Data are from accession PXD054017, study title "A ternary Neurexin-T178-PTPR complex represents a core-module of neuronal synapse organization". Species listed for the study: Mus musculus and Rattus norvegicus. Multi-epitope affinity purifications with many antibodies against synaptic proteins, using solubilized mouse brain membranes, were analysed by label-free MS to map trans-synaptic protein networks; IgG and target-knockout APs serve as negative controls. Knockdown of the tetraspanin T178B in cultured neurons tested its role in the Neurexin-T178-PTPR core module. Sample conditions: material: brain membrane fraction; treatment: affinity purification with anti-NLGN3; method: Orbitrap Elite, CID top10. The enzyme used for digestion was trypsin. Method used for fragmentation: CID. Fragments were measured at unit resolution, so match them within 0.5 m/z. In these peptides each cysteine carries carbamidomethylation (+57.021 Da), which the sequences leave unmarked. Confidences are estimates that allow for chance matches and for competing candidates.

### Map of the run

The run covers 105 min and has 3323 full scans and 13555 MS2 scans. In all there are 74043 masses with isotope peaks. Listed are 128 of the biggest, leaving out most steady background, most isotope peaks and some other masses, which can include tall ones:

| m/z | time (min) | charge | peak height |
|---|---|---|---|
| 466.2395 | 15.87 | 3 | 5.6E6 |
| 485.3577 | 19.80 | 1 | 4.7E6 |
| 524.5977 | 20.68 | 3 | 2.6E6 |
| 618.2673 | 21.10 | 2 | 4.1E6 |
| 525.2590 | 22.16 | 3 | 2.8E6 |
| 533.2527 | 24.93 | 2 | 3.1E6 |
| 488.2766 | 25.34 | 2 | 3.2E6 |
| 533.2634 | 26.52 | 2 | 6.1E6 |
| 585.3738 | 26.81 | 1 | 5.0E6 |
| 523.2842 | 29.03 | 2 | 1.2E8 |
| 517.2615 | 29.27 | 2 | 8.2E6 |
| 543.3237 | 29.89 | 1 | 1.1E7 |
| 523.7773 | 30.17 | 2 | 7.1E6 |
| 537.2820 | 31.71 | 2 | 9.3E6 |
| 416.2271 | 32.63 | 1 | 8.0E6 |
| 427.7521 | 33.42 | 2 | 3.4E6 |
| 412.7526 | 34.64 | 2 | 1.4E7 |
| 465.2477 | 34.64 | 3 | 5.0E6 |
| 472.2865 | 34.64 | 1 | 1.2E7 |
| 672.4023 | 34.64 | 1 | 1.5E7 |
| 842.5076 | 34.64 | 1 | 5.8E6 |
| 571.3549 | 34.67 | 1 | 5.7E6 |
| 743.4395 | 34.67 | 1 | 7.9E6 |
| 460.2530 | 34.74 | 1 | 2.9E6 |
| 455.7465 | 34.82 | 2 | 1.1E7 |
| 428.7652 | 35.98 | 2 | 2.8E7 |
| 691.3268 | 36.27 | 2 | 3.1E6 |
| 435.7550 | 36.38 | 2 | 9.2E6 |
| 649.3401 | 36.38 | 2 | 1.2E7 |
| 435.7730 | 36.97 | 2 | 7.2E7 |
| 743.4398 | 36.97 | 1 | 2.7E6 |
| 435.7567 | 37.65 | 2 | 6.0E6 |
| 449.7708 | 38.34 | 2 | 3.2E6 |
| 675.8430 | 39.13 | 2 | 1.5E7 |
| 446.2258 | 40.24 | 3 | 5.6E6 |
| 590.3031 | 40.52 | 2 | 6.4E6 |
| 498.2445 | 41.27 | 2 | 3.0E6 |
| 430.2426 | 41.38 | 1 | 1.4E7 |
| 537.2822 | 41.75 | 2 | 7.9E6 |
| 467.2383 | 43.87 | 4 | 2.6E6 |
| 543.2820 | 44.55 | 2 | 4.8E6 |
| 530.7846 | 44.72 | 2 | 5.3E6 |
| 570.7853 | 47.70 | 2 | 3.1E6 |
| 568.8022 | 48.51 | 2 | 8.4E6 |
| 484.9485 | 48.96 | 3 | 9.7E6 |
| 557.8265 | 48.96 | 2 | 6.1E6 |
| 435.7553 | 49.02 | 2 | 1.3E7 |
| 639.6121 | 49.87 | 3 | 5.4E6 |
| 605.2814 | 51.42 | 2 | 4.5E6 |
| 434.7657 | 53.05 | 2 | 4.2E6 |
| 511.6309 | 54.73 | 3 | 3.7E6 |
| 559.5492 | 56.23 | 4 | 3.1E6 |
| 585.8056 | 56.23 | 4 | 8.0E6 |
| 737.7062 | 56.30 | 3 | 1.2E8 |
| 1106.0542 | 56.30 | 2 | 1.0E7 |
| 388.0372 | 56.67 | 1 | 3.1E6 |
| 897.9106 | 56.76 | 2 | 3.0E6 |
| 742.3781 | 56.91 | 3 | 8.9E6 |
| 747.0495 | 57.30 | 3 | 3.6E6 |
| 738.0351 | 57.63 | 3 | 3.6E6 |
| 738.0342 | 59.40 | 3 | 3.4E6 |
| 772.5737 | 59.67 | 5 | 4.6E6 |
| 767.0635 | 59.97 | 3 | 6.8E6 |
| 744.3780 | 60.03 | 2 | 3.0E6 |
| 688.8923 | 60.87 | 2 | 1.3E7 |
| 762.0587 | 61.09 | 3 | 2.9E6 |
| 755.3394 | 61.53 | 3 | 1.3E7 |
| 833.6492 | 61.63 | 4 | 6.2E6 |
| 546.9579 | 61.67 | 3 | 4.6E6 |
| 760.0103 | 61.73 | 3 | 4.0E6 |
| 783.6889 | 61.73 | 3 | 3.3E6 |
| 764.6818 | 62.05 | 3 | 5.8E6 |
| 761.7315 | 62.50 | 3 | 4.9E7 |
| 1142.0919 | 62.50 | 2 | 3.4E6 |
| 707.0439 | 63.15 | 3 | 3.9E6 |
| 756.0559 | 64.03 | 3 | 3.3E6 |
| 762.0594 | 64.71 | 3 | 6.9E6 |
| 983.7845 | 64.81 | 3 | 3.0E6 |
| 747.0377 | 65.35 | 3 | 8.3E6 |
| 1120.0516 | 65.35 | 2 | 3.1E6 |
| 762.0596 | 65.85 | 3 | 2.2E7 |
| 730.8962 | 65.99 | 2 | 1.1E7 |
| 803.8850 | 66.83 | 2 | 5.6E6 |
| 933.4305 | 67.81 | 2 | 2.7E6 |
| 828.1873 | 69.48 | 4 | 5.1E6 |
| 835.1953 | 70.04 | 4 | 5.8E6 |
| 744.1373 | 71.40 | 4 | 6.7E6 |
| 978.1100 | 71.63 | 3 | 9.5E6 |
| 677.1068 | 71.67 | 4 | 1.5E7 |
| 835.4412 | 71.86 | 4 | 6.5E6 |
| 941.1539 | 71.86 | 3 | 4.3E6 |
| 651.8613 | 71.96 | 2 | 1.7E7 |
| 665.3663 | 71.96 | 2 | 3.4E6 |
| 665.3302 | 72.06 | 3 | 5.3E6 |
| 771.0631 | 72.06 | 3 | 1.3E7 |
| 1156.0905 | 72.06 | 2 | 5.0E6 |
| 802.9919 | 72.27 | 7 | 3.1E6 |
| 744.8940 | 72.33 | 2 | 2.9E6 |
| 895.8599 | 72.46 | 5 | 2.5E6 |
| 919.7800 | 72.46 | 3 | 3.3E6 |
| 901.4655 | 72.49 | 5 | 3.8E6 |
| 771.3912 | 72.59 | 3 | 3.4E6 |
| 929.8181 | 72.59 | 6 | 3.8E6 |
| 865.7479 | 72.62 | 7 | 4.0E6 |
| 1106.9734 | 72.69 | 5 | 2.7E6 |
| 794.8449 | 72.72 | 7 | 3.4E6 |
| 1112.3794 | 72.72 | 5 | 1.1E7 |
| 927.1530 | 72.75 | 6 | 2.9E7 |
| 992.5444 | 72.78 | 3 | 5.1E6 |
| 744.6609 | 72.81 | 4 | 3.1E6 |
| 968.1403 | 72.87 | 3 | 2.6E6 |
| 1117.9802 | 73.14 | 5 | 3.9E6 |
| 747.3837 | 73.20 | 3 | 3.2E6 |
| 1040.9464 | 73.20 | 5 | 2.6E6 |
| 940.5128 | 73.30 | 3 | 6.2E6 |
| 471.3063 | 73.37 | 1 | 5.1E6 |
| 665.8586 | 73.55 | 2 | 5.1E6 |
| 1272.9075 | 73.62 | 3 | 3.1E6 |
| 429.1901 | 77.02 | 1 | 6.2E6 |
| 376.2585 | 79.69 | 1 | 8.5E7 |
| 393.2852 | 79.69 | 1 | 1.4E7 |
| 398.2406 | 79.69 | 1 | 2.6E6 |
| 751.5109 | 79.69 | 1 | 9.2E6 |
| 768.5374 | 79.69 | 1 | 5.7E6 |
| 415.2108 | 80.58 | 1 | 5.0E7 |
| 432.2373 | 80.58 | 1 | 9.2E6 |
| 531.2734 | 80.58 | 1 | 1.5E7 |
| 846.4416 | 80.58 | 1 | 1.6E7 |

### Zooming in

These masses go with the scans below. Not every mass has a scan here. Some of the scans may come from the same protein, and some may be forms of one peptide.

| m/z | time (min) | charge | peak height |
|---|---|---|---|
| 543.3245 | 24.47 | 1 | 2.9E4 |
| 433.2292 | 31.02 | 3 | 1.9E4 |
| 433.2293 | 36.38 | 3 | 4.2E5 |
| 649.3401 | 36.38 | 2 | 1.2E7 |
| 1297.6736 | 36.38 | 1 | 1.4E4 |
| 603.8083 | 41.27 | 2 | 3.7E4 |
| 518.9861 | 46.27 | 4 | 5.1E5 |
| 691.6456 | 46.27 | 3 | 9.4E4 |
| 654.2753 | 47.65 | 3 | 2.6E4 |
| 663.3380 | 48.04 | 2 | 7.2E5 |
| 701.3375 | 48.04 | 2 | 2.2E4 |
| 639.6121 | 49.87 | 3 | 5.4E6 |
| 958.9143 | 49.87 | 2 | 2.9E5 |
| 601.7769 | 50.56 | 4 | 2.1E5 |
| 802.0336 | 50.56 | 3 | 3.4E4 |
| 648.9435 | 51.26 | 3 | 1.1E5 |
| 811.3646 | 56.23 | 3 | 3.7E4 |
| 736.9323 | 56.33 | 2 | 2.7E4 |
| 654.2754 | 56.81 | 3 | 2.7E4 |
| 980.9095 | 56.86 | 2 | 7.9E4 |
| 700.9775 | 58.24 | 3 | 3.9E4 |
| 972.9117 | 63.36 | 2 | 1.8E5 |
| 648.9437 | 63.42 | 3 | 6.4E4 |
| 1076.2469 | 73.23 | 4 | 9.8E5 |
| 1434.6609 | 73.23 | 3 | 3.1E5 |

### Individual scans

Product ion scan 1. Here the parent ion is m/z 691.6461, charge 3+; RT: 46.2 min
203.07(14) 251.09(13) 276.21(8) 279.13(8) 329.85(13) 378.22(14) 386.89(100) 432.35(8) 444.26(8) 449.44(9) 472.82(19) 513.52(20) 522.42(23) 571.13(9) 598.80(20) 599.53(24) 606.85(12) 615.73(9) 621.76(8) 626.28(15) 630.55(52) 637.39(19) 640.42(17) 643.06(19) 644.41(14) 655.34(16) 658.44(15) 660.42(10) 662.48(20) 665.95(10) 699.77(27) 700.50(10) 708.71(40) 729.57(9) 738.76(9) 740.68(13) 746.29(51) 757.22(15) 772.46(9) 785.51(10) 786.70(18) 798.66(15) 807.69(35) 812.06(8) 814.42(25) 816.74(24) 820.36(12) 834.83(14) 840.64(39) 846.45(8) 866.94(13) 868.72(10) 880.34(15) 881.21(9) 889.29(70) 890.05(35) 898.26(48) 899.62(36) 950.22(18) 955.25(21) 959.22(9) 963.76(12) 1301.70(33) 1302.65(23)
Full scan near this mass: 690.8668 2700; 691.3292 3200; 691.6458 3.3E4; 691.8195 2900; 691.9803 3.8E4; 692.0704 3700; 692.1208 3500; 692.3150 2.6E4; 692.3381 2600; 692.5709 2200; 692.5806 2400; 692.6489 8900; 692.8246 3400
Peptide matches:
- FMYTDWADRDNPETRR	very strong
Peaks accounted for:
203.07(14)[?] 251.09(13)[a2] 276.21(8)[?] 279.13(8)[b2] 329.85(13)[y5^2+ or b5^2+] 378.22(14)[?] 386.89(100)[y6^2+ or y9^3+] 432.35(8)[y3] 444.26(8)[y7^2+] 449.44(9)[?] 472.82(19)[y11^3+] 513.52(20)[?] 522.42(23)[y8^2+] 571.13(9)[?] 598.80(20)[?] 599.53(24)[?] 606.85(12)[?] 615.73(9)[y10^2+] 621.76(8)[?] 626.28(15)[?] 630.55(52)[?] 637.39(19)[?] 640.42(17)[y5-H2O or b5-H2O] 643.06(19)[?] 644.41(14)[?] 655.34(16)[?] 658.44(15)[y5] 660.42(10)[?] 662.48(20)[?] 665.95(10)[?] 699.77(27)[?] 700.50(10)[?] 708.71(40)[y11^2+ or b11^2+] 729.57(9)[?] 738.76(9)[?] 740.68(13)[?] 746.29(51)[?] 757.22(15)[?] 772.46(9)[y6] 785.51(10)[?] 786.70(18)[?] 798.66(15)[?] 807.69(35)[?] 812.06(8)[?] 814.42(25)[?] 816.74(24)[y13^2+] 820.36(12)[?] 834.83(14)[?] 840.64(39)[?] 846.45(8)[?] 866.94(13)[?] 868.72(10)[?] 880.34(15)[?] 881.21(9)[?] 889.29(70)[?] 890.05(35)[?] 898.26(48)[y14^2+] 899.62(36)[?] 950.22(18)[b15^2+] 955.25(21)[?] 959.22(9)[?] 963.76(12)[y15^2+] 1301.70(33)[b10] 1302.65(23)[b10 iso1]

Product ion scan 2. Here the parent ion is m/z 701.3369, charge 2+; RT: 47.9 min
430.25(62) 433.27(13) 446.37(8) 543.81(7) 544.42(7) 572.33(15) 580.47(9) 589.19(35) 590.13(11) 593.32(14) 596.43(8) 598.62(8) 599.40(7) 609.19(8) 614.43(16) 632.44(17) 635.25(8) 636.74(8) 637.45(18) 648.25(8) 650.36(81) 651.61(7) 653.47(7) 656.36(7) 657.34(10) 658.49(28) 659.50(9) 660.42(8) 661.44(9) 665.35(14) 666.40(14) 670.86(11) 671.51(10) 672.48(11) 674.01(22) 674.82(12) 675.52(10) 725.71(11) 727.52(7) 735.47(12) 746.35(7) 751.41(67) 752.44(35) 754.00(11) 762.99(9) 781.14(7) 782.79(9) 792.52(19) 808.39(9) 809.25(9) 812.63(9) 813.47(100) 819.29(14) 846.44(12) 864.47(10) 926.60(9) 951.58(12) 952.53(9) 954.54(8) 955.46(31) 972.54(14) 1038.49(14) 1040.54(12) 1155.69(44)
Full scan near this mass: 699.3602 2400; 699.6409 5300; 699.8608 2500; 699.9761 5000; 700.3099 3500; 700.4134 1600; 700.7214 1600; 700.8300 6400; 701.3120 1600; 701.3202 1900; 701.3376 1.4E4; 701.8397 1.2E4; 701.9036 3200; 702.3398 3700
Peptide matches:
- FVDNLYGYPEGK	very strong
Peaks accounted for:
430.25(62)[y4] 433.27(13)[?] 446.37(8)[?] 543.81(7)[?] 544.42(7)[?] 572.33(15)[b5-NH3] 580.47(9)[?] 589.19(35)[b5] 590.13(11)[b5 iso1] 593.32(14)[y5] 596.43(8)[?] 598.62(8)[?] 599.40(7)[?] 609.19(8)[?] 614.43(16)[?] 632.44(17)[?] 635.25(8)[?] 636.74(8)[?] 637.45(18)[?] 648.25(8)[?] 650.36(81)[y6] 651.61(7)[?] 653.47(7)[?] 656.36(7)[?] 657.34(10)[?] 658.49(28)[?] 659.50(9)[?] 660.42(8)[?] 661.44(9)[?] 665.35(14)[?] 666.40(14)[?] 670.86(11)[?] 671.51(10)[?] 672.48(11)[?] 674.01(22)[?] 674.82(12)[?] 675.52(10)[?] 725.71(11)[?] 727.52(7)[?] 735.47(12)[b6-NH3] 746.35(7)[?] 751.41(67)[?] 752.44(35)[?] 754.00(11)[?] 762.99(9)[?] 781.14(7)[?] 782.79(9)[?] 792.52(19)[?] 808.39(9)[?] 809.25(9)[?] 812.63(9)[?] 813.47(100)[y7] 819.29(14)[?] 846.44(12)[?] 864.47(10)[?] 926.60(9)[y8] 951.58(12)[?] 952.53(9)[?] 954.54(8)[b8-H2O] 955.46(31)[b8-NH3] 972.54(14)[b8] 1038.49(14)[?] 1040.54(12)[y9] 1155.69(44)[y10]

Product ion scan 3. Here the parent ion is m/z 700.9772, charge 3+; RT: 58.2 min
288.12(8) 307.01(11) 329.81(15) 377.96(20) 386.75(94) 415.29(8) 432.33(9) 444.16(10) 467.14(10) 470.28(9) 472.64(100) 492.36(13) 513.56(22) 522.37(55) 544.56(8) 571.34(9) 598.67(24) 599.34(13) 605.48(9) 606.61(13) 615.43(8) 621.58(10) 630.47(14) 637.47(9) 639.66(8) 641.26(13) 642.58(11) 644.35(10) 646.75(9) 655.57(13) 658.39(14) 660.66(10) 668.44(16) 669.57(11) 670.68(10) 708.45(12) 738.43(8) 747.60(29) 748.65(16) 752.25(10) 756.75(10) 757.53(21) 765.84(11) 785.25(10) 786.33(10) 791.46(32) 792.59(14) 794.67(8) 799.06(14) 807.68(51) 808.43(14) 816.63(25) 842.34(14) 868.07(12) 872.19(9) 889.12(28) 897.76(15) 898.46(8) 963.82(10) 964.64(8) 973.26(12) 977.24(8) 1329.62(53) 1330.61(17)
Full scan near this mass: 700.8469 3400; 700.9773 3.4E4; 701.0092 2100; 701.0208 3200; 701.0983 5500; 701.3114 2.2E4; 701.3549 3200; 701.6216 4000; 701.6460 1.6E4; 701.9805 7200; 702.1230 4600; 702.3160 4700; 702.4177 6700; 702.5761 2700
Compared with scan 1, the neutral mass is about 27.99 Da heavier. The peaks in common include scan 1's y3, y5, y8^2+, y10^2+, y11^3+ and y13^2+. Shifted by that mass: that scan's b2 to 307.01, b10 to 1329.62.
Peptide matches:
- [Formyl]-FMYTDWADRDNPETRR	moderate
Peaks accounted for:
288.12(8)[?] 307.01(11)[b2] 329.81(15)[y5^2+] 377.96(20)[?] 386.75(94)[y6^2+] 415.29(8)[y3-NH3] 432.33(9)[y3] 444.16(10)[?] 467.14(10)[?] 470.28(9)[b3] 472.64(100)[y11^3+] 492.36(13)[?] 513.56(22)[?] 522.37(55)[y8^2+] 544.56(8)[?] 571.34(9)[?] 598.67(24)[?] 599.34(13)[?] 605.48(9)[?] 606.61(13)[?] 615.43(8)[y10^2+] 621.58(10)[?] 630.47(14)[?] 637.47(9)[?] 639.66(8)[?] 641.26(13)[y5-NH3] 642.58(11)[?] 644.35(10)[?] 646.75(9)[?] 655.57(13)[?] 658.39(14)[y5] 660.66(10)[?] 668.44(16)[?] 669.57(11)[?] 670.68(10)[?] 708.45(12)[y11^2+] 738.43(8)[?] 747.60(29)[?] 748.65(16)[?] 752.25(10)[?] 756.75(10)[?] 757.53(21)[?] 765.84(11)[y12^2+] 785.25(10)[?] 786.33(10)[?] 791.46(32)[?] 792.59(14)[?] 794.67(8)[?] 799.06(14)[?] 807.68(51)[?] 808.43(14)[?] 816.63(25)[y13^2+] 842.34(14)[?] 868.07(12)[?] 872.19(9)[b6] 889.12(28)[?] 897.76(15)[?] 898.46(8)[?] 963.82(10)[b15^2+ or y15^2+] 964.64(8)[?] 973.26(12)[?] 977.24(8)[?] 1329.62(53)[b10] 1330.61(17)[b10 iso1]

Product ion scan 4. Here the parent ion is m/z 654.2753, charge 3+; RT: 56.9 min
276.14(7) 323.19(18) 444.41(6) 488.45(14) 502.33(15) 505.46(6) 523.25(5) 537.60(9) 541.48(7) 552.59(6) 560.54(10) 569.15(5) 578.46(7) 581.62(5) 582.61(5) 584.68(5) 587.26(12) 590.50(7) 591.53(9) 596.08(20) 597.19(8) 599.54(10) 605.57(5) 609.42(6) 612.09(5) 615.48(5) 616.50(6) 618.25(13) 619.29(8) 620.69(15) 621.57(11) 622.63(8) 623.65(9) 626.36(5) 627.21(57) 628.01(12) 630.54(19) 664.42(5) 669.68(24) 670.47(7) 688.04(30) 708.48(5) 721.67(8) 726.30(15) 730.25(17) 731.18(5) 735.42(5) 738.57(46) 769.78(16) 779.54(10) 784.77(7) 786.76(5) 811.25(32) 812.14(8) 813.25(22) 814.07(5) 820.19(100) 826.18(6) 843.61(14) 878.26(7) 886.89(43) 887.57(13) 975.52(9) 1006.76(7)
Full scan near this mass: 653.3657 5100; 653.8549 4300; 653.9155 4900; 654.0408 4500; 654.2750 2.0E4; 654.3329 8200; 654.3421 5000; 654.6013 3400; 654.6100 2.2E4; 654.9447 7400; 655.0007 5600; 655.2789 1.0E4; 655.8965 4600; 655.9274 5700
Peptide matches:
- [Formyl]-FM[Oxidation]YTDWADRDNPETR	strong
Peaks accounted for:
276.14(7)[y2] 323.19(18)[b2] 444.41(6)[y7^2+] 488.45(14)[?] 502.33(15)[y4] 505.46(6)[?] 523.25(5)[?] 537.60(9)[y9^2+ or b8^2+] 541.48(7)[?] 552.59(6)[?] 560.54(10)[?] 569.15(5)[?] 578.46(7)[?] 581.62(5)[?] 582.61(5)[?] 584.68(5)[?] 587.26(12)[b4] 590.50(7)[?] 591.53(9)[?] 596.08(20)[y14^3+] 597.19(8)[?] 599.54(10)[?] 605.57(5)[?] 609.42(6)[?] 612.09(5)[?] 615.48(5)[?] 616.50(6)[?] 618.25(13)[?] 619.29(8)[?] 620.69(15)[?] 621.57(11)[?] 622.63(8)[?] 623.65(9)[?] 626.36(5)[?] 627.21(57)[?] 628.01(12)[?] 630.54(19)[y10^2+] 664.42(5)[?] 669.68(24)[?] 670.47(7)[?] 688.04(30)[y11^2+] 708.48(5)[?] 721.67(8)[?] 726.30(15)[?] 730.25(17)[b11^2+] 731.18(5)[?] 735.42(5)[?] 738.57(46)[y12^2+] 769.78(16)[?] 779.54(10)[?] 784.77(7)[?] 786.76(5)[?] 811.25(32)[?] 812.14(8)[?] 813.25(22)[?] 814.07(5)[?] 820.19(100)[y13^2+] 826.18(6)[?] 843.61(14)[b13^2+] 878.26(7)[?] 886.89(43)[?] 887.57(13)[y7] 975.52(9)[?] 1006.76(7)[?]

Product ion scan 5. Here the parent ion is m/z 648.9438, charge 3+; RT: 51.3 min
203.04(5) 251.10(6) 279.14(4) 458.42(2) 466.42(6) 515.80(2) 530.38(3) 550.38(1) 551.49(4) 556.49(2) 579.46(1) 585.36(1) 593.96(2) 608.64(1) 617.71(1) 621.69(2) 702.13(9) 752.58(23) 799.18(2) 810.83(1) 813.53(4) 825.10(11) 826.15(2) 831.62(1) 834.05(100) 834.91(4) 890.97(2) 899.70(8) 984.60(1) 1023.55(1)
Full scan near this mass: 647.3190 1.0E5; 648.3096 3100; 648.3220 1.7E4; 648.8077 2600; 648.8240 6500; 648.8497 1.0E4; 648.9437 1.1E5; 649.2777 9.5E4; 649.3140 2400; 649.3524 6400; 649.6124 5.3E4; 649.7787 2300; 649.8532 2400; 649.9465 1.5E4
Peptide matches: no reliable match

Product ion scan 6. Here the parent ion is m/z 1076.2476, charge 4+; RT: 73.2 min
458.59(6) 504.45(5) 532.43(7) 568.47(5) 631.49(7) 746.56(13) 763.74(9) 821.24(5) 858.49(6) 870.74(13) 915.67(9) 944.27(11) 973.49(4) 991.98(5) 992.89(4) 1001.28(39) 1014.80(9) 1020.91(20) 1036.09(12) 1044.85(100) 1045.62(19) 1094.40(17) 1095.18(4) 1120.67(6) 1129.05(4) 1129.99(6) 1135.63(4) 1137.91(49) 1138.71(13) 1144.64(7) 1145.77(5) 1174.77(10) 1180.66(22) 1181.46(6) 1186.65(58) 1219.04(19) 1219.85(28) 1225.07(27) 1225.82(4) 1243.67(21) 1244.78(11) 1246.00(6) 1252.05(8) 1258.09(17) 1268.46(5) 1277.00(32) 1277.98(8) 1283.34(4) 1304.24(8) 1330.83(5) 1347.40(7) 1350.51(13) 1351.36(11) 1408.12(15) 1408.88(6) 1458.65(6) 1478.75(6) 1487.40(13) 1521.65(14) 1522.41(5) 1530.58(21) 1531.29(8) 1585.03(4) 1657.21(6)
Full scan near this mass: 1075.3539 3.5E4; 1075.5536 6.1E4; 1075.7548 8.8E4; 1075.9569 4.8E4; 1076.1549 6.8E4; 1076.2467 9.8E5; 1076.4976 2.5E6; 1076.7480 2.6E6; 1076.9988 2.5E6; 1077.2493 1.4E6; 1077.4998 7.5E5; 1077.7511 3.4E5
Peptide matches:
- FVEGVVDPEDGVSGTDFDYSVSNFVDNLYGYPEGKDTLR	very strong
Peaks accounted for:
458.59(6)[?] 504.45(5)[?] 532.43(7)[b5] 568.47(5)[y10^2+] 631.49(7)[b6] 746.56(13)[b7] 763.74(9)[y13^2+] 821.24(5)[?] 858.49(6)[?] 870.74(13)[y15^2+] 915.67(9)[y8] 944.27(11)[y16^2+] 973.49(4)[?] 991.98(5)[?] 992.89(4)[?] 1001.28(39)[y17^2+] 1014.80(9)[b19^2+ or y27-H2O^3+] 1020.91(20)[y27^3+] 1036.09(12)[?] 1044.85(100)[y18^2+] 1045.62(19)[?] 1094.40(17)[y19^2+] 1095.18(4)[?] 1120.67(6)[?] 1129.05(4)[?] 1129.99(6)[?] 1135.63(4)[y10] 1137.91(49)[y20^2+] 1138.71(13)[?] 1144.64(7)[b11] 1145.77(5)[b11 iso1] 1174.77(10)[?] 1180.66(22)[?] 1181.46(6)[?] 1186.65(58)[y32^3+] 1219.04(19)[y21^2+] 1219.85(28)[?] 1225.07(27)[?] 1225.82(4)[?] 1243.67(21)[b12] 1244.78(11)[b12 iso1] 1246.00(6)[?] 1252.05(8)[?] 1258.09(17)[?] 1268.46(5)[?] 1277.00(32)[y22^2+] 1277.98(8)[?] 1283.34(4)[?] 1304.24(8)[?] 1330.83(5)[?] 1347.40(7)[?] 1350.51(13)[y23^2+] 1351.36(11)[?] 1408.12(15)[y24^2+] 1408.88(6)[?] 1458.65(6)[?] 1478.75(6)[?] 1487.40(13)[?] 1521.65(14)[y27-NH3^2+ or y27-H2O^2+] 1522.41(5)[?] 1530.58(21)[y27^2+] 1531.29(8)[?] 1585.03(4)[?] 1657.21(6)[?]

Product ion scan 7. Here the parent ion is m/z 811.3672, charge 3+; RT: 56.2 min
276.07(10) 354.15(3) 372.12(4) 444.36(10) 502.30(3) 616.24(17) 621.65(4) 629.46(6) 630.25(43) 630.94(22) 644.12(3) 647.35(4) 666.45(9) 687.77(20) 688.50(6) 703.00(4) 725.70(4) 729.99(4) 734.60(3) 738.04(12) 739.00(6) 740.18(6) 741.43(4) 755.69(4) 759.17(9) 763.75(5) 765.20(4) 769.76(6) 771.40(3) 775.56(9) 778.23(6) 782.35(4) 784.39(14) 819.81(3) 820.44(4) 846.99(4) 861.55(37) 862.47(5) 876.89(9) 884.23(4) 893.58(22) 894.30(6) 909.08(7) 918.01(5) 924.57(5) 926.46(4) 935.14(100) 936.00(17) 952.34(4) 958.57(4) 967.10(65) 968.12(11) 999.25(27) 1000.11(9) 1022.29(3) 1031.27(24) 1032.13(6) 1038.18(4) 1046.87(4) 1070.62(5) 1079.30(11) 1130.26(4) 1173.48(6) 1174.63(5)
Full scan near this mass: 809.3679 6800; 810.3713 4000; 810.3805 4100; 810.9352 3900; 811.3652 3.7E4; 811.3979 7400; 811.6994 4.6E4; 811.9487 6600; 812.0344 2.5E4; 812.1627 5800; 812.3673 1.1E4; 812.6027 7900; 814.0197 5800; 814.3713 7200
Relative to scan 4, the neutral mass is about 471.28 Da heavier. The peaks in common include that scan's y2, y4, y7^2+, y10^2+ and y13^2+. Shifted by that mass, divided by the ion's charge: scan 4's b13^2+ to 1079.30 (b17^2+ here).
Peptide matches:
- [Formyl]-ETIKFM[Oxidation]YTDWADRDNPETR	moderate
- ET[Formyl]IKFM[Oxidation]YTDWADRDNPETR	very weak
Too few site-determining ions to place the modification firmly.
Peaks accounted for, assuming the first:
276.07(10)[y2] 354.15(3)[b3-H2O] 372.12(4)[b3] 444.36(10)[y7^2+] 502.30(3)[y4] 616.24(17)[y5] 621.65(4)[?] 629.46(6)[?] 630.25(43)[y10^2+] 630.94(22)[?] 644.12(3)[?] 647.35(4)[b5] 666.45(9)[?] 687.77(20)[y11^2+ or y16^3+] 688.50(6)[?] 703.00(4)[?] 725.70(4)[?] 729.99(4)[?] 734.60(3)[?] 738.04(12)[?] 739.00(6)[?] 740.18(6)[?] 741.43(4)[?] 755.69(4)[?] 759.17(9)[y18^3+] 763.75(5)[?] 765.20(4)[?] 769.76(6)[?] 771.40(3)[?] 775.56(9)[?] 778.23(6)[?] 782.35(4)[?] 784.39(14)[?] 819.81(3)[y13^2+] 820.44(4)[?] 846.99(4)[?] 861.55(37)[?] 862.47(5)[?] 876.89(9)[?] 884.23(4)[?] 893.58(22)[y14^2+] 894.30(6)[?] 909.08(7)[b14^2+] 918.01(5)[?] 924.57(5)[?] 926.46(4)[?] 935.14(100)[?] 936.00(17)[?] 952.34(4)[?] 958.57(4)[?] 967.10(65)[y15^2+] 968.12(11)[?] 999.25(27)[?] 1000.11(9)[?] 1022.29(3)[?] 1031.27(24)[y16^2+] 1032.13(6)[?] 1038.18(4)[?] 1046.87(4)[?] 1070.62(5)[?] 1079.30(11)[b17^2+] 1130.26(4)[?] 1173.48(6)[b9] 1174.63(5)[b9 iso1]

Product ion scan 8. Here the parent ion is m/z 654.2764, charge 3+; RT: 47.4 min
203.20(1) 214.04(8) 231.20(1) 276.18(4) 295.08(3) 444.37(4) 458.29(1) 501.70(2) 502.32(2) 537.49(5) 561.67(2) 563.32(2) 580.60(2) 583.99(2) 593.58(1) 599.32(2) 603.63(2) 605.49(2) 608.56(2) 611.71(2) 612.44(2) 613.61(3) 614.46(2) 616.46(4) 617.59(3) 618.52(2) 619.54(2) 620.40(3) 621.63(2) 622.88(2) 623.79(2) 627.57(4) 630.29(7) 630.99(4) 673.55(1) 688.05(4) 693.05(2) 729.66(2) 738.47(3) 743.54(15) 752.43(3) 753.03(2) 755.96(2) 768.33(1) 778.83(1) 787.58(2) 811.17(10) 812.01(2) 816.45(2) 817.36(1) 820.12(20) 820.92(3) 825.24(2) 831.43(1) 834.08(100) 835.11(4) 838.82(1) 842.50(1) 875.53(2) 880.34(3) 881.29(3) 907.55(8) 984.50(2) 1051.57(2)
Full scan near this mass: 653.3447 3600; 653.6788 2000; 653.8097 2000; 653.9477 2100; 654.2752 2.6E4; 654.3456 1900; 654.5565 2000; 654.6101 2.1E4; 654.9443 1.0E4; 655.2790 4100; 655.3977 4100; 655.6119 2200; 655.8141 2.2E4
The same precursor as scan 4, but 10 min earlier. A modification may sit on another residue here, which would move the fragments between the two sites. Recurring here: scan 4's y2, y7^2+, y10^2+ and y11^2+.
Peptide matches:
- FM[Oxidation]YT[Formyl]DWADRDNPETR	strong
Peaks accounted for:
203.20(1)[?] 214.04(8)[?] 231.20(1)[?] 276.18(4)[y2] 295.08(3)[b2] 444.37(4)[y7^2+] 458.29(1)[?] 501.70(2)[?] 502.32(2)[?] 537.49(5)[?] 561.67(2)[?] 563.32(2)[?] 580.60(2)[?] 583.99(2)[?] 593.58(1)[?] 599.32(2)[?] 603.63(2)[?] 605.49(2)[?] 608.56(2)[?] 611.71(2)[?] 612.44(2)[?] 613.61(3)[?] 614.46(2)[?] 616.46(4)[y5] 617.59(3)[?] 618.52(2)[?] 619.54(2)[?] 620.40(3)[?] 621.63(2)[?] 622.88(2)[?] 623.79(2)[?] 627.57(4)[?] 630.29(7)[y10^2+] 630.99(4)[?] 673.55(1)[?] 688.05(4)[y11^2+] 693.05(2)[?] 729.66(2)[?] 738.47(3)[?] 743.54(15)[y12-H2O^2+] 752.43(3)[y12^2+] 753.03(2)[?] 755.96(2)[?] 768.33(1)[?] 778.83(1)[?] 787.58(2)[?] 811.17(10)[?] 812.01(2)[?] 816.45(2)[?] 817.36(1)[?] 820.12(20)[?] 820.92(3)[?] 825.24(2)[?] 831.43(1)[?] 834.08(100)[y13^2+] 835.11(4)[?] 838.82(1)[?] 842.50(1)[?] 875.53(2)[?] 880.34(3)[?] 881.29(3)[?] 907.55(8)[y14^2+] 984.50(2)[y8-H2O] 1051.57(2)[?]

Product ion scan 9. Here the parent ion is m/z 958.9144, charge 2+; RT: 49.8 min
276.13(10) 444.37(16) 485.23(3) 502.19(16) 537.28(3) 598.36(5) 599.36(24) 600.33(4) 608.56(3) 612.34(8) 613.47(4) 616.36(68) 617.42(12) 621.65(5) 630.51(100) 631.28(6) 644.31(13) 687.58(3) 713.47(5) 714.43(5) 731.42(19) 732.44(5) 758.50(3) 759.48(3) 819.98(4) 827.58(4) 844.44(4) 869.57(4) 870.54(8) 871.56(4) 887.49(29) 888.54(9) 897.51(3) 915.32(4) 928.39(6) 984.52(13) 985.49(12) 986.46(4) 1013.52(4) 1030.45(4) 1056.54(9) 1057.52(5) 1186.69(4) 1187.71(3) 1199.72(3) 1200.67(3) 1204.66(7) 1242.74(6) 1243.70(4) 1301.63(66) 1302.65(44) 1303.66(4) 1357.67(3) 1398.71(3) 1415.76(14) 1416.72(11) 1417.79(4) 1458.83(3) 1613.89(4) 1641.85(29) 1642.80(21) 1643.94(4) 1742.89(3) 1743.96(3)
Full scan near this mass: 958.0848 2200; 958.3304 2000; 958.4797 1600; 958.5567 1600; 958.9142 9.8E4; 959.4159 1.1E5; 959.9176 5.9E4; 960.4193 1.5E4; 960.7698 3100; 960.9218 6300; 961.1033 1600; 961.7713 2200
Against scan 1, the neutral mass is about 156.10 Da lighter. Shared peaks include scan 1's b10. Shifted by that mass, divided by the ion's charge: scan 1's y3 to 276.13 (y2 here), y5 to 502.19 (y4 here), y6 to 616.36 (y5 here), y8^2+ to 444.37 (y7^2+ here), y10^2+ to 537.28 (y9^2+ here).
Peptide matches:
- FMYTDWADRDNPETR	very strong
Peaks accounted for:
276.13(10)[y2] 444.37(16)[y7^2+] 485.23(3)[y4-NH3] 502.19(16)[y4] 537.28(3)[y9^2+] 598.36(5)[y5-H2O] 599.36(24)[y5-NH3] 600.33(4)[y5-NH3 iso1] 608.56(3)[?] 612.34(8)[?] 613.47(4)[?] 616.36(68)[y5] 617.42(12)[y5 iso1] 621.65(5)[?] 630.51(100)[y10^2+] 631.28(6)[?] 644.31(13)[?] 687.58(3)[?] 713.47(5)[y6-H2O] 714.43(5)[?] 731.42(19)[y6] 732.44(5)[y6 iso1] 758.50(3)[?] 759.48(3)[?] 819.98(4)[y13^2+] 827.58(4)[?] 844.44(4)[b6] 869.57(4)[y7-H2O] 870.54(8)[y7-NH3] 871.56(4)[y7-NH3 iso1] 887.49(29)[y7] 888.54(9)[y7 iso1] 897.51(3)[b7-H2O] 915.32(4)[b7] 928.39(6)[?] 984.52(13)[y8-H2O] 985.49(12)[?] 986.46(4)[?] 1013.52(4)[?] 1030.45(4)[b8] 1056.54(9)[y9-NH3] 1057.52(5)[y9-NH3 iso1] 1186.69(4)[b9] 1187.71(3)[b9 iso1] 1199.72(3)[?] 1200.67(3)[?] 1204.66(7)[?] 1242.74(6)[y10-NH3] 1243.70(4)[y10-NH3 iso1] 1301.63(66)[b10] 1302.65(44)[b10 iso1] 1303.66(4)[?] 1357.67(3)[y11-NH3] 1398.71(3)[b11-NH3] 1415.76(14)[b11] 1416.72(11)[b11 iso1] 1417.79(4)[?] 1458.83(3)[y12-NH3] 1613.89(4)[?] 1641.85(29)[b13] 1642.80(21)[b13 iso1] 1643.94(4)[?] 1742.89(3)[b14] 1743.96(3)[b14 iso1]

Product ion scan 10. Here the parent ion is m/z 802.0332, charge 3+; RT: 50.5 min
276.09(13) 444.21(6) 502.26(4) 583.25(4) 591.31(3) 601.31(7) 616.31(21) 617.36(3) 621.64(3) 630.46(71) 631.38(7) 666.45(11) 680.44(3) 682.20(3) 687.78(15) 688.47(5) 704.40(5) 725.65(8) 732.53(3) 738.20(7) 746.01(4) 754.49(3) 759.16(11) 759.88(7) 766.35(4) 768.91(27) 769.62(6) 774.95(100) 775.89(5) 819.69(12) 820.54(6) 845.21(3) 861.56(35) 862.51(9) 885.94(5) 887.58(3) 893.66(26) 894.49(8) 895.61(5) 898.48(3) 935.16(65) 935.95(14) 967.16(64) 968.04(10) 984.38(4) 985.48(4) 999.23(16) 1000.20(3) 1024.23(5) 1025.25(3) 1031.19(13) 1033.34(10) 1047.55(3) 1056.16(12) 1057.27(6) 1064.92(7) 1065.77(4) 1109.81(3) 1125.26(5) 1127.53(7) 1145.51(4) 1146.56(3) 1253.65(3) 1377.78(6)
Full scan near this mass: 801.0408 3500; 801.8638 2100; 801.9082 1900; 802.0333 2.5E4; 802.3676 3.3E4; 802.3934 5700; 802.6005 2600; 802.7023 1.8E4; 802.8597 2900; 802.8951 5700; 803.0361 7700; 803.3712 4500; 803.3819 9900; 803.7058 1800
Compared with scan 8, the neutral mass is about 443.27 Da heavier. The peaks in common include scan 8's y2, y5 and y10^2+.
Peptide matches:
- ETIKFM[Oxidation]YTDWADRDNPETR	very strong
Peaks accounted for:
276.09(13)[y2] 444.21(6)[?] 502.26(4)[y4] 583.25(4)[?] 591.31(3)[?] 601.31(7)[b5-H2O] 616.31(21)[y5] 617.36(3)[y5 iso1] 621.64(3)[?] 630.46(71)[y10^2+] 631.38(7)[?] 666.45(11)[b10^2+] 680.44(3)[?] 682.20(3)[?] 687.78(15)[y11^2+ or y16^3+] 688.47(5)[?] 704.40(5)[?] 725.65(8)[y17^3+] 732.53(3)[?] 738.20(7)[?] 746.01(4)[?] 754.49(3)[?] 759.16(11)[y18^3+ or b12^2+] 759.88(7)[?] 766.35(4)[b6] 768.91(27)[?] 769.62(6)[?] 774.95(100)[?] 775.89(5)[?] 819.69(12)[y13^2+] 820.54(6)[?] 845.21(3)[?] 861.56(35)[?] 862.51(9)[?] 885.94(5)[?] 887.58(3)[y7] 893.66(26)[y14^2+] 894.49(8)[?] 895.61(5)[?] 898.48(3)[?] 935.16(65)[?] 935.95(14)[?] 967.16(64)[y15^2+] 968.04(10)[?] 984.38(4)[y8-H2O] 985.48(4)[?] 999.23(16)[?] 1000.20(3)[?] 1024.23(5)[?] 1025.25(3)[?] 1031.19(13)[y16^2+] 1033.34(10)[?] 1047.55(3)[?] 1056.16(12)[b17-H2O^2+] 1057.27(6)[?] 1064.92(7)[b17^2+] 1065.77(4)[?] 1109.81(3)[?] 1125.26(5)[?] 1127.53(7)[b9-H2O] 1145.51(4)[b9] 1146.56(3)[b9 iso1] 1253.65(3)[?] 1377.78(6)[?]

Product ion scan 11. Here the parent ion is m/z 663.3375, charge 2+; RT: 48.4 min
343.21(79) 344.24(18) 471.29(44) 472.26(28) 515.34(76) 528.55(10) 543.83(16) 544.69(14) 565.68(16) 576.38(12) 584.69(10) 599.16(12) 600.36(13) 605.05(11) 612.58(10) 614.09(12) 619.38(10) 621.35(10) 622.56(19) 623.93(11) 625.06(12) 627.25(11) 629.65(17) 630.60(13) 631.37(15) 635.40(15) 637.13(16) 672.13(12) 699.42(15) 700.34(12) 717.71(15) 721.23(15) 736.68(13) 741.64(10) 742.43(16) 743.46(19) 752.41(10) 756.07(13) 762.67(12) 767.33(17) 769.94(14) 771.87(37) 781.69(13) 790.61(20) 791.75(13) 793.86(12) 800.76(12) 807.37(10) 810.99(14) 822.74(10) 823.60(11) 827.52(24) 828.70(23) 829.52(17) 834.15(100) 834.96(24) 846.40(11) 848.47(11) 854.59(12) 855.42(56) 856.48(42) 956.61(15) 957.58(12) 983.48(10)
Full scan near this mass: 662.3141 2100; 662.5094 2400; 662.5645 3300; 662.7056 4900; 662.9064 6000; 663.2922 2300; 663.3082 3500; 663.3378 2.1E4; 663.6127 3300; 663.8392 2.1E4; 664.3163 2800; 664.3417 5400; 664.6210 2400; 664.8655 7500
Peptide matches:
- [Formyl]-ELVEQDIQPAR	moderate
Peaks accounted for:
343.21(79)[y3] 344.24(18)[?] 471.29(44)[y4] 472.26(28)[?] 515.34(76)[?] 528.55(10)[?] 543.83(16)[?] 544.69(14)[?] 565.68(16)[?] 576.38(12)[?] 584.69(10)[?] 599.16(12)[?] 600.36(13)[?] 605.05(11)[?] 612.58(10)[?] 614.09(12)[?] 619.38(10)[?] 621.35(10)[?] 622.56(19)[?] 623.93(11)[?] 625.06(12)[?] 627.25(11)[b5] 629.65(17)[?] 630.60(13)[?] 631.37(15)[?] 635.40(15)[?] 637.13(16)[?] 672.13(12)[?] 699.42(15)[y6] 700.34(12)[?] 717.71(15)[?] 721.23(15)[?] 736.68(13)[?] 741.64(10)[?] 742.43(16)[b6] 743.46(19)[?] 752.41(10)[?] 756.07(13)[?] 762.67(12)[?] 767.33(17)[?] 769.94(14)[?] 771.87(37)[?] 781.69(13)[?] 790.61(20)[?] 791.75(13)[?] 793.86(12)[?] 800.76(12)[?] 807.37(10)[?] 810.99(14)[?] 822.74(10)[?] 823.60(11)[?] 827.52(24)[y7] 828.70(23)[?] 829.52(17)[?] 834.15(100)[?] 834.96(24)[?] 846.40(11)[?] 848.47(11)[?] 854.59(12)[?] 855.42(56)[b7] 856.48(42)[?] 956.61(15)[y8] 957.58(12)[?] 983.48(10)[b8]

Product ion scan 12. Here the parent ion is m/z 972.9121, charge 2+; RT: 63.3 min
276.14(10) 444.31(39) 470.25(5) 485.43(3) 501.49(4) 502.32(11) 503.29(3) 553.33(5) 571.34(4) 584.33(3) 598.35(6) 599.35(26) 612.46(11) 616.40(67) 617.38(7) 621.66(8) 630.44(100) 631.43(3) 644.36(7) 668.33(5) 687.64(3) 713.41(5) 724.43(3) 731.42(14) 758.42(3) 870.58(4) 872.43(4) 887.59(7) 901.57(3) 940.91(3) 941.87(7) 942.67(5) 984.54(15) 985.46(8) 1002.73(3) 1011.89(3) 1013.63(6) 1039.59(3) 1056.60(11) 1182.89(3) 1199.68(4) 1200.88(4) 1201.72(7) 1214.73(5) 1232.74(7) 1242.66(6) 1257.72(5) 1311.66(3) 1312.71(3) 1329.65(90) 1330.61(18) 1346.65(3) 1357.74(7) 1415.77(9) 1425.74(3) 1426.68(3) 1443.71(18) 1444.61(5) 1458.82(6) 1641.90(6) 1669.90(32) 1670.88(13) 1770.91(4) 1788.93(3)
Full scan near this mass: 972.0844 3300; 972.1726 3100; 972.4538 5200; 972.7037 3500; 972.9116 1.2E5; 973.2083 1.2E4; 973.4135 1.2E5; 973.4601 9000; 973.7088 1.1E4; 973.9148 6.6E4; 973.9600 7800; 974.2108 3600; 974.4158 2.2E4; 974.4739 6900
Relative to scan 4, the neutral mass is about 15.99 Da lighter. The peaks in common include scan 4's y2, y4, y7, y7^2+ and y10^2+. Moved by the same mass: that scan's b4 to 571.34.
Peptide matches:
- [Formyl]-FMYTDWADRDNPETR	strong
Peaks accounted for:
276.14(10)[y2] 444.31(39)[y7^2+] 470.25(5)[b3] 485.43(3)[y4-NH3] 501.49(4)[?] 502.32(11)[y4] 503.29(3)[y4 iso1] 553.33(5)[b4-H2O] 571.34(4)[b4] 584.33(3)[?] 598.35(6)[y5-H2O] 599.35(26)[y5-NH3] 612.46(11)[?] 616.40(67)[y5] 617.38(7)[y5 iso1] 621.66(8)[y10-H2O^2+] 630.44(100)[y10^2+] 631.43(3)[?] 644.36(7)[?] 668.33(5)[b5-H2O] 687.64(3)[?] 713.41(5)[y6-H2O] 724.43(3)[?] 731.42(14)[y6] 758.42(3)[?] 870.58(4)[y7-NH3] 872.43(4)[b6] 887.59(7)[y7] 901.57(3)[?] 940.91(3)[?] 941.87(7)[?] 942.67(5)[?] 984.54(15)[y8-H2O] 985.46(8)[y8-H2O iso1] 1002.73(3)[?] 1011.89(3)[?] 1013.63(6)[?] 1039.59(3)[?] 1056.60(11)[y9-NH3] 1182.89(3)[?] 1199.68(4)[?] 1200.88(4)[?] 1201.72(7)[?] 1214.73(5)[b9] 1232.74(7)[?] 1242.66(6)[y10-NH3] 1257.72(5)[?] 1311.66(3)[b10-H2O] 1312.71(3)[?] 1329.65(90)[b10] 1330.61(18)[b10 iso1] 1346.65(3)[?] 1357.74(7)[y11-NH3] 1415.77(9)[?] 1425.74(3)[b11-H2O] 1426.68(3)[b11-NH3] 1443.71(18)[b11] 1444.61(5)[b11 iso1] 1458.82(6)[y12-NH3] 1641.90(6)[?] 1669.90(32)[b13] 1670.88(13)[b13 iso1] 1770.91(4)[b14] 1788.93(3)[?]

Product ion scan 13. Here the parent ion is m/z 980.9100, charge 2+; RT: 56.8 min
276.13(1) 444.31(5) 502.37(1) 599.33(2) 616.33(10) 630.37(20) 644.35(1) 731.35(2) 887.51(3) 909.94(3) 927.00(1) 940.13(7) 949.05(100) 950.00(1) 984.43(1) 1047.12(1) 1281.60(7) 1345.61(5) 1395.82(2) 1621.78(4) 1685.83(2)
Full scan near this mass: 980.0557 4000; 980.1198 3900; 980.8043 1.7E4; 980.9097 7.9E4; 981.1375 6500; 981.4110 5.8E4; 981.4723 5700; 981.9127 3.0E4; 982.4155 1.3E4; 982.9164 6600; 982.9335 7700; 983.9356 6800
Peptide matches:
- [Formyl]-FM[Oxidation]YTDWADRDNPETR	very weak
Peaks accounted for:
276.13(1)[?] 444.31(5)[y7^2+] 502.37(1)[y4] 599.33(2)[y5-NH3] 616.33(10)[y5] 630.37(20)[y10^2+] 644.35(1)[?] 731.35(2)[y6] 887.51(3)[y7] 909.94(3)[?] 927.00(1)[?] 940.13(7)[?] 949.05(100)[?] 950.00(1)[?] 984.43(1)[y8-H2O] 1047.12(1)[?] 1281.60(7)[?] 1345.61(5)[b10] 1395.82(2)[?] 1621.78(4)[y13-NH3] 1685.83(2)[?]

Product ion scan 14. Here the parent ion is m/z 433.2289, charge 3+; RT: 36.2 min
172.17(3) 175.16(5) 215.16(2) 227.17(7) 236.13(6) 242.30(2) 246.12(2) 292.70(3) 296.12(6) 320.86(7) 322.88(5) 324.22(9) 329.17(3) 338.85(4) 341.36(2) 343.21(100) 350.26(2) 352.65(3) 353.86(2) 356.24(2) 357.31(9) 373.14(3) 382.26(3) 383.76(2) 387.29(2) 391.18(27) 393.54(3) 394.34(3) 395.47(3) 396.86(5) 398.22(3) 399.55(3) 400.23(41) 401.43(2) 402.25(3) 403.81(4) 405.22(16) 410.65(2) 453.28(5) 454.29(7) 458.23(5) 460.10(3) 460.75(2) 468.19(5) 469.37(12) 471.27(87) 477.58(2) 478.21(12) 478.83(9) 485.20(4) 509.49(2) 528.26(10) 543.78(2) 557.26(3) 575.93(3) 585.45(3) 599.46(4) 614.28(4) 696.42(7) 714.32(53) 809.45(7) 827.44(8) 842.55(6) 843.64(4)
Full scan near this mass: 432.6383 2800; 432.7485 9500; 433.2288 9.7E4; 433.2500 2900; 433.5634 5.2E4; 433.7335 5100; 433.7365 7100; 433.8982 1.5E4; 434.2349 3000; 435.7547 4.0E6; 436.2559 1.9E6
Peptide matches:
- ELVEQDIQPAR	very strong
Peaks accounted for:
172.17(3)[?] 175.16(5)[y1] 215.16(2)[a2] 227.17(7)[?] 236.13(6)[?] 242.30(2)[?] 246.12(2)[y2] 292.70(3)[y5^2+] 296.12(6)[?] 320.86(7)[?] 322.88(5)[?] 324.22(9)[b3-H2O] 329.17(3)[?] 338.85(4)[?] 341.36(2)[?] 343.21(100)[y3] 350.26(2)[y6^2+] 352.65(3)[?] 353.86(2)[?] 356.24(2)[?] 357.31(9)[?] 373.14(3)[?] 382.26(3)[?] 383.76(2)[?] 387.29(2)[?] 391.18(27)[?] 393.54(3)[?] 394.34(3)[?] 395.47(3)[?] 396.86(5)[?] 398.22(3)[?] 399.55(3)[?] 400.23(41)[?] 401.43(2)[?] 402.25(3)[?] 403.81(4)[?] 405.22(16)[b7-H2O^2+ or y7-H2O^2+] 410.65(2)[?] 453.28(5)[?] 454.29(7)[?] 458.23(5)[?] 460.10(3)[?] 460.75(2)[?] 468.19(5)[?] 469.37(12)[b8-H2O^2+] 471.27(87)[y4 or b4] 477.58(2)[?] 478.21(12)[b8^2+] 478.83(9)[y8^2+] 485.20(4)[?] 509.49(2)[?] 528.26(10)[y9^2+] 543.78(2)[?] 557.26(3)[?] 575.93(3)[?] 585.45(3)[?] 599.46(4)[?] 614.28(4)[?] 696.42(7)[?] 714.32(53)[b6] 809.45(7)[?] 827.44(8)[?] 842.55(6)[?] 843.64(4)[?]

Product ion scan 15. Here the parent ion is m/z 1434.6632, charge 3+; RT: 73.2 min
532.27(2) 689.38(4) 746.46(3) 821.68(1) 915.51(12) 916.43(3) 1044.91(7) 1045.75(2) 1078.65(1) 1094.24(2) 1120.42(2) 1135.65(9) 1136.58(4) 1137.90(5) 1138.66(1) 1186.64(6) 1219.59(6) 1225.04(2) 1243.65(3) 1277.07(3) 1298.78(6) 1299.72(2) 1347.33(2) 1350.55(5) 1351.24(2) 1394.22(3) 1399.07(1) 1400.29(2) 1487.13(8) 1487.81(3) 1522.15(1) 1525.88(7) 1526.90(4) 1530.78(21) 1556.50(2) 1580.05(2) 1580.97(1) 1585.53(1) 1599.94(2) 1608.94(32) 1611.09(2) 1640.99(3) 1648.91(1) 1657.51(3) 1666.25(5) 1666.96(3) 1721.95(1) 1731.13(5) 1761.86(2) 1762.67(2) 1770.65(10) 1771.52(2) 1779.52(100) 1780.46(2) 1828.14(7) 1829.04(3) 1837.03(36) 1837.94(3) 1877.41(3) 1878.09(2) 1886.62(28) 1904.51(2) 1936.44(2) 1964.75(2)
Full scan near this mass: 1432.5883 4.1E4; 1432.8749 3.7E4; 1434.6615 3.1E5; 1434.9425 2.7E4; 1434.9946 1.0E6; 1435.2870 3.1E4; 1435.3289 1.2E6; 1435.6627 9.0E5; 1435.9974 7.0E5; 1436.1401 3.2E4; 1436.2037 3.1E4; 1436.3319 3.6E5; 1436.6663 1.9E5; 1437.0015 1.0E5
The same neutral mass as scan 6, at another charge and at about the same time. The peaks in common include scan 6's b7, b12, y8, y10, y19^2+, y20^2+ and y23^2+.
Peptide matches:
- FVEGVVDPEDGVSGTDFDYSVSNFVDNLYGYPEGKDTLR	very strong
Peaks accounted for:
532.27(2)[?] 689.38(4)[y6] 746.46(3)[b7] 821.68(1)[?] 915.51(12)[y8] 916.43(3)[y8 iso1] 1044.91(7)[?] 1045.75(2)[?] 1078.65(1)[?] 1094.24(2)[y19^2+] 1120.42(2)[?] 1135.65(9)[y10] 1136.58(4)[y10 iso1] 1137.90(5)[y20^2+] 1138.66(1)[?] 1186.64(6)[?] 1219.59(6)[?] 1225.04(2)[?] 1243.65(3)[b12] 1277.07(3)[?] 1298.78(6)[y11] 1299.72(2)[y11 iso1] 1347.33(2)[?] 1350.55(5)[y23^2+] 1351.24(2)[?] 1394.22(3)[?] 1399.07(1)[?] 1400.29(2)[?] 1487.13(8)[y26^2+] 1487.81(3)[?] 1522.15(1)[?] 1525.88(7)[y13] 1526.90(4)[y13 iso1] 1530.78(21)[?] 1556.50(2)[?] 1580.05(2)[?] 1580.97(1)[?] 1585.53(1)[?] 1599.94(2)[?] 1608.94(32)[?] 1611.09(2)[?] 1640.99(3)[y14] 1648.91(1)[?] 1657.51(3)[?] 1666.25(5)[?] 1666.96(3)[?] 1721.95(1)[?] 1731.13(5)[?] 1761.86(2)[?] 1762.67(2)[?] 1770.65(10)[y32-NH3^2+] 1771.52(2)[?] 1779.52(100)[?] 1780.46(2)[?] 1828.14(7)[?] 1829.04(3)[?] 1837.03(36)[?] 1837.94(3)[?] 1877.41(3)[?] 1878.09(2)[?] 1886.62(28)[?] 1904.51(2)[?] 1936.44(2)[?] 1964.75(2)[?]

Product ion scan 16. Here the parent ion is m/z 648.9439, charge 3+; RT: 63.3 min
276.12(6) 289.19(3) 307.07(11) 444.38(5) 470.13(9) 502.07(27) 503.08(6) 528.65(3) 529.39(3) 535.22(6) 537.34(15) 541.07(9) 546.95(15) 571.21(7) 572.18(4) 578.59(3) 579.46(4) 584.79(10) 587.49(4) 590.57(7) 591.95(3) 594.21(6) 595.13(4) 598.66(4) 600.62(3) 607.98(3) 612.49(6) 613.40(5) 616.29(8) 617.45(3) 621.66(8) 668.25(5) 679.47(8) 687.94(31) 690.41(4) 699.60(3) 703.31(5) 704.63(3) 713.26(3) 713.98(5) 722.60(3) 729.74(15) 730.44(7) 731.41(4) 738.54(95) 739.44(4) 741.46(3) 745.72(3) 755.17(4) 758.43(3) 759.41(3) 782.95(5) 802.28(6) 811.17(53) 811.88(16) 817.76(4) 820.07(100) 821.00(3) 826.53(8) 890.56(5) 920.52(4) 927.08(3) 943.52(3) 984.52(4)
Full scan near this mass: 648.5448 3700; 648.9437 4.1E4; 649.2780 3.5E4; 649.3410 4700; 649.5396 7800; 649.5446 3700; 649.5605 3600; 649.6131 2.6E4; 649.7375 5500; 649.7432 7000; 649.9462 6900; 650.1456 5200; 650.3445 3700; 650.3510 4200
The same neutral mass as scan 12, in a different charge state and at about the same time. Shared peaks include that scan's b3, b4, y2 and y5.
Peptide matches:
- [Formyl]-FMYTDWADRDNPETR	strong
Peaks accounted for:
276.12(6)[y2] 289.19(3)[?] 307.07(11)[b2] 444.38(5)[?] 470.13(9)[b3] 502.07(27)[y8^2+ or y4] 503.08(6)[?] 528.65(3)[?] 529.39(3)[?] 535.22(6)[?] 537.34(15)[y9^2+] 541.07(9)[y13-H2O^3+] 546.95(15)[y13^3+] 571.21(7)[b4] 572.18(4)[?] 578.59(3)[?] 579.46(4)[?] 584.79(10)[?] 587.49(4)[?] 590.57(7)[?] 591.95(3)[?] 594.21(6)[?] 595.13(4)[?] 598.66(4)[?] 600.62(3)[?] 607.98(3)[?] 612.49(6)[?] 613.40(5)[?] 616.29(8)[y5] 617.45(3)[y5 iso1] 621.66(8)[?] 668.25(5)[b5-H2O] 679.47(8)[?] 687.94(31)[y11^2+] 690.41(4)[?] 699.60(3)[?] 703.31(5)[?] 704.63(3)[?] 713.26(3)[?] 713.98(5)[?] 722.60(3)[?] 729.74(15)[y12-NH3^2+ or y12-H2O^2+] 730.44(7)[?] 731.41(4)[?] 738.54(95)[y12^2+] 739.44(4)[?] 741.46(3)[?] 745.72(3)[?] 755.17(4)[?] 758.43(3)[?] 759.41(3)[?] 782.95(5)[?] 802.28(6)[?] 811.17(53)[?] 811.88(16)[?] 817.76(4)[?] 820.07(100)[y13^2+] 821.00(3)[?] 826.53(8)[?] 890.56(5)[?] 920.52(4)[?] 927.08(3)[?] 943.52(3)[?] 984.52(4)[?]

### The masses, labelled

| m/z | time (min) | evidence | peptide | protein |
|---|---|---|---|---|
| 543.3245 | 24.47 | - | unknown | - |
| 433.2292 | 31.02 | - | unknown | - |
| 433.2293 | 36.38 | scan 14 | ELVEQDIQPAR | Nlgn3 |
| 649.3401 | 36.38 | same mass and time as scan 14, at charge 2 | ELVEQDIQPAR | Nlgn3 |
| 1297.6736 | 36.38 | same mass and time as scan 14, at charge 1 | ELVEQDIQPAR | Nlgn3 |
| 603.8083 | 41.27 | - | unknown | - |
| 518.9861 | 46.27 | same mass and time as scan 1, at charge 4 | FMYTDWADRDNPETRR | Nlgn3 |
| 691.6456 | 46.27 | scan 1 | FMYTDWADRDNPETRR | Nlgn3 |
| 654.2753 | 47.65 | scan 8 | FM[Oxidation]YT[Formyl]DWADRDNPETR | Nlgn3 |
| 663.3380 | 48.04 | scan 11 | [Formyl]-ELVEQDIQPAR (uncertain) | Nlgn3, if the peptide is right |
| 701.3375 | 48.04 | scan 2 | FVDNLYGYPEGK | Nlgn3 (or a close relative) |
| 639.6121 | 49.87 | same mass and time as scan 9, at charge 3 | FMYTDWADRDNPETR | Nlgn3 |
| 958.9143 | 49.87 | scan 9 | FMYTDWADRDNPETR | Nlgn3 |
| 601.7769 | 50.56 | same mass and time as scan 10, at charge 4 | ETIKFM[Oxidation]YTDWADRDNPETR | Nlgn3 |
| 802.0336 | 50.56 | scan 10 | ETIKFM[Oxidation]YTDWADRDNPETR | Nlgn3 |
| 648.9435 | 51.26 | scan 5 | unknown | - |
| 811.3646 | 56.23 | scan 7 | [Formyl]-ETIKFM[Oxidation]YTDWADRDNPETR (site uncertain) | Nlgn3 |
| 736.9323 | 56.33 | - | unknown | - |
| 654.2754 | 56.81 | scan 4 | [Formyl]-FM[Oxidation]YTDWADRDNPETR | Nlgn3 |
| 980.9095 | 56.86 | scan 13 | [Formyl]-FM[Oxidation]YTDWADRDNPETR (only a guess) | Nlgn3, if the peptide is right |
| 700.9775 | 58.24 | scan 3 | [Formyl]-FMYTDWADRDNPETRR (uncertain) | Nlgn3, if the peptide is right |
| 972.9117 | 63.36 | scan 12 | [Formyl]-FMYTDWADRDNPETR | Nlgn3 |
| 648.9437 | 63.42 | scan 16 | [Formyl]-FMYTDWADRDNPETR | Nlgn3 |
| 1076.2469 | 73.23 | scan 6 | FVEGVVDPEDGVSGTDFDYSVSNFVDNLYGYPEGKDTLR | Nlgn3 |
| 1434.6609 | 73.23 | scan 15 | FVEGVVDPEDGVSGTDFDYSVSNFVDNLYGYPEGKDTLR | Nlgn3 |

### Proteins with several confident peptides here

- Scans 1, 2, 4, 6, 7, 8, 9, 10, 12, 14, 15 and 16: 6 peptides of Neuroligin-3 (Nlgn3, Q8BYM5, Mus musculus). These scans cover residues 336-346 and 390-448 of its 825 residues. 1 of the peptides could also come from a close relative. Scans 3, 11 and 13 may belong here too.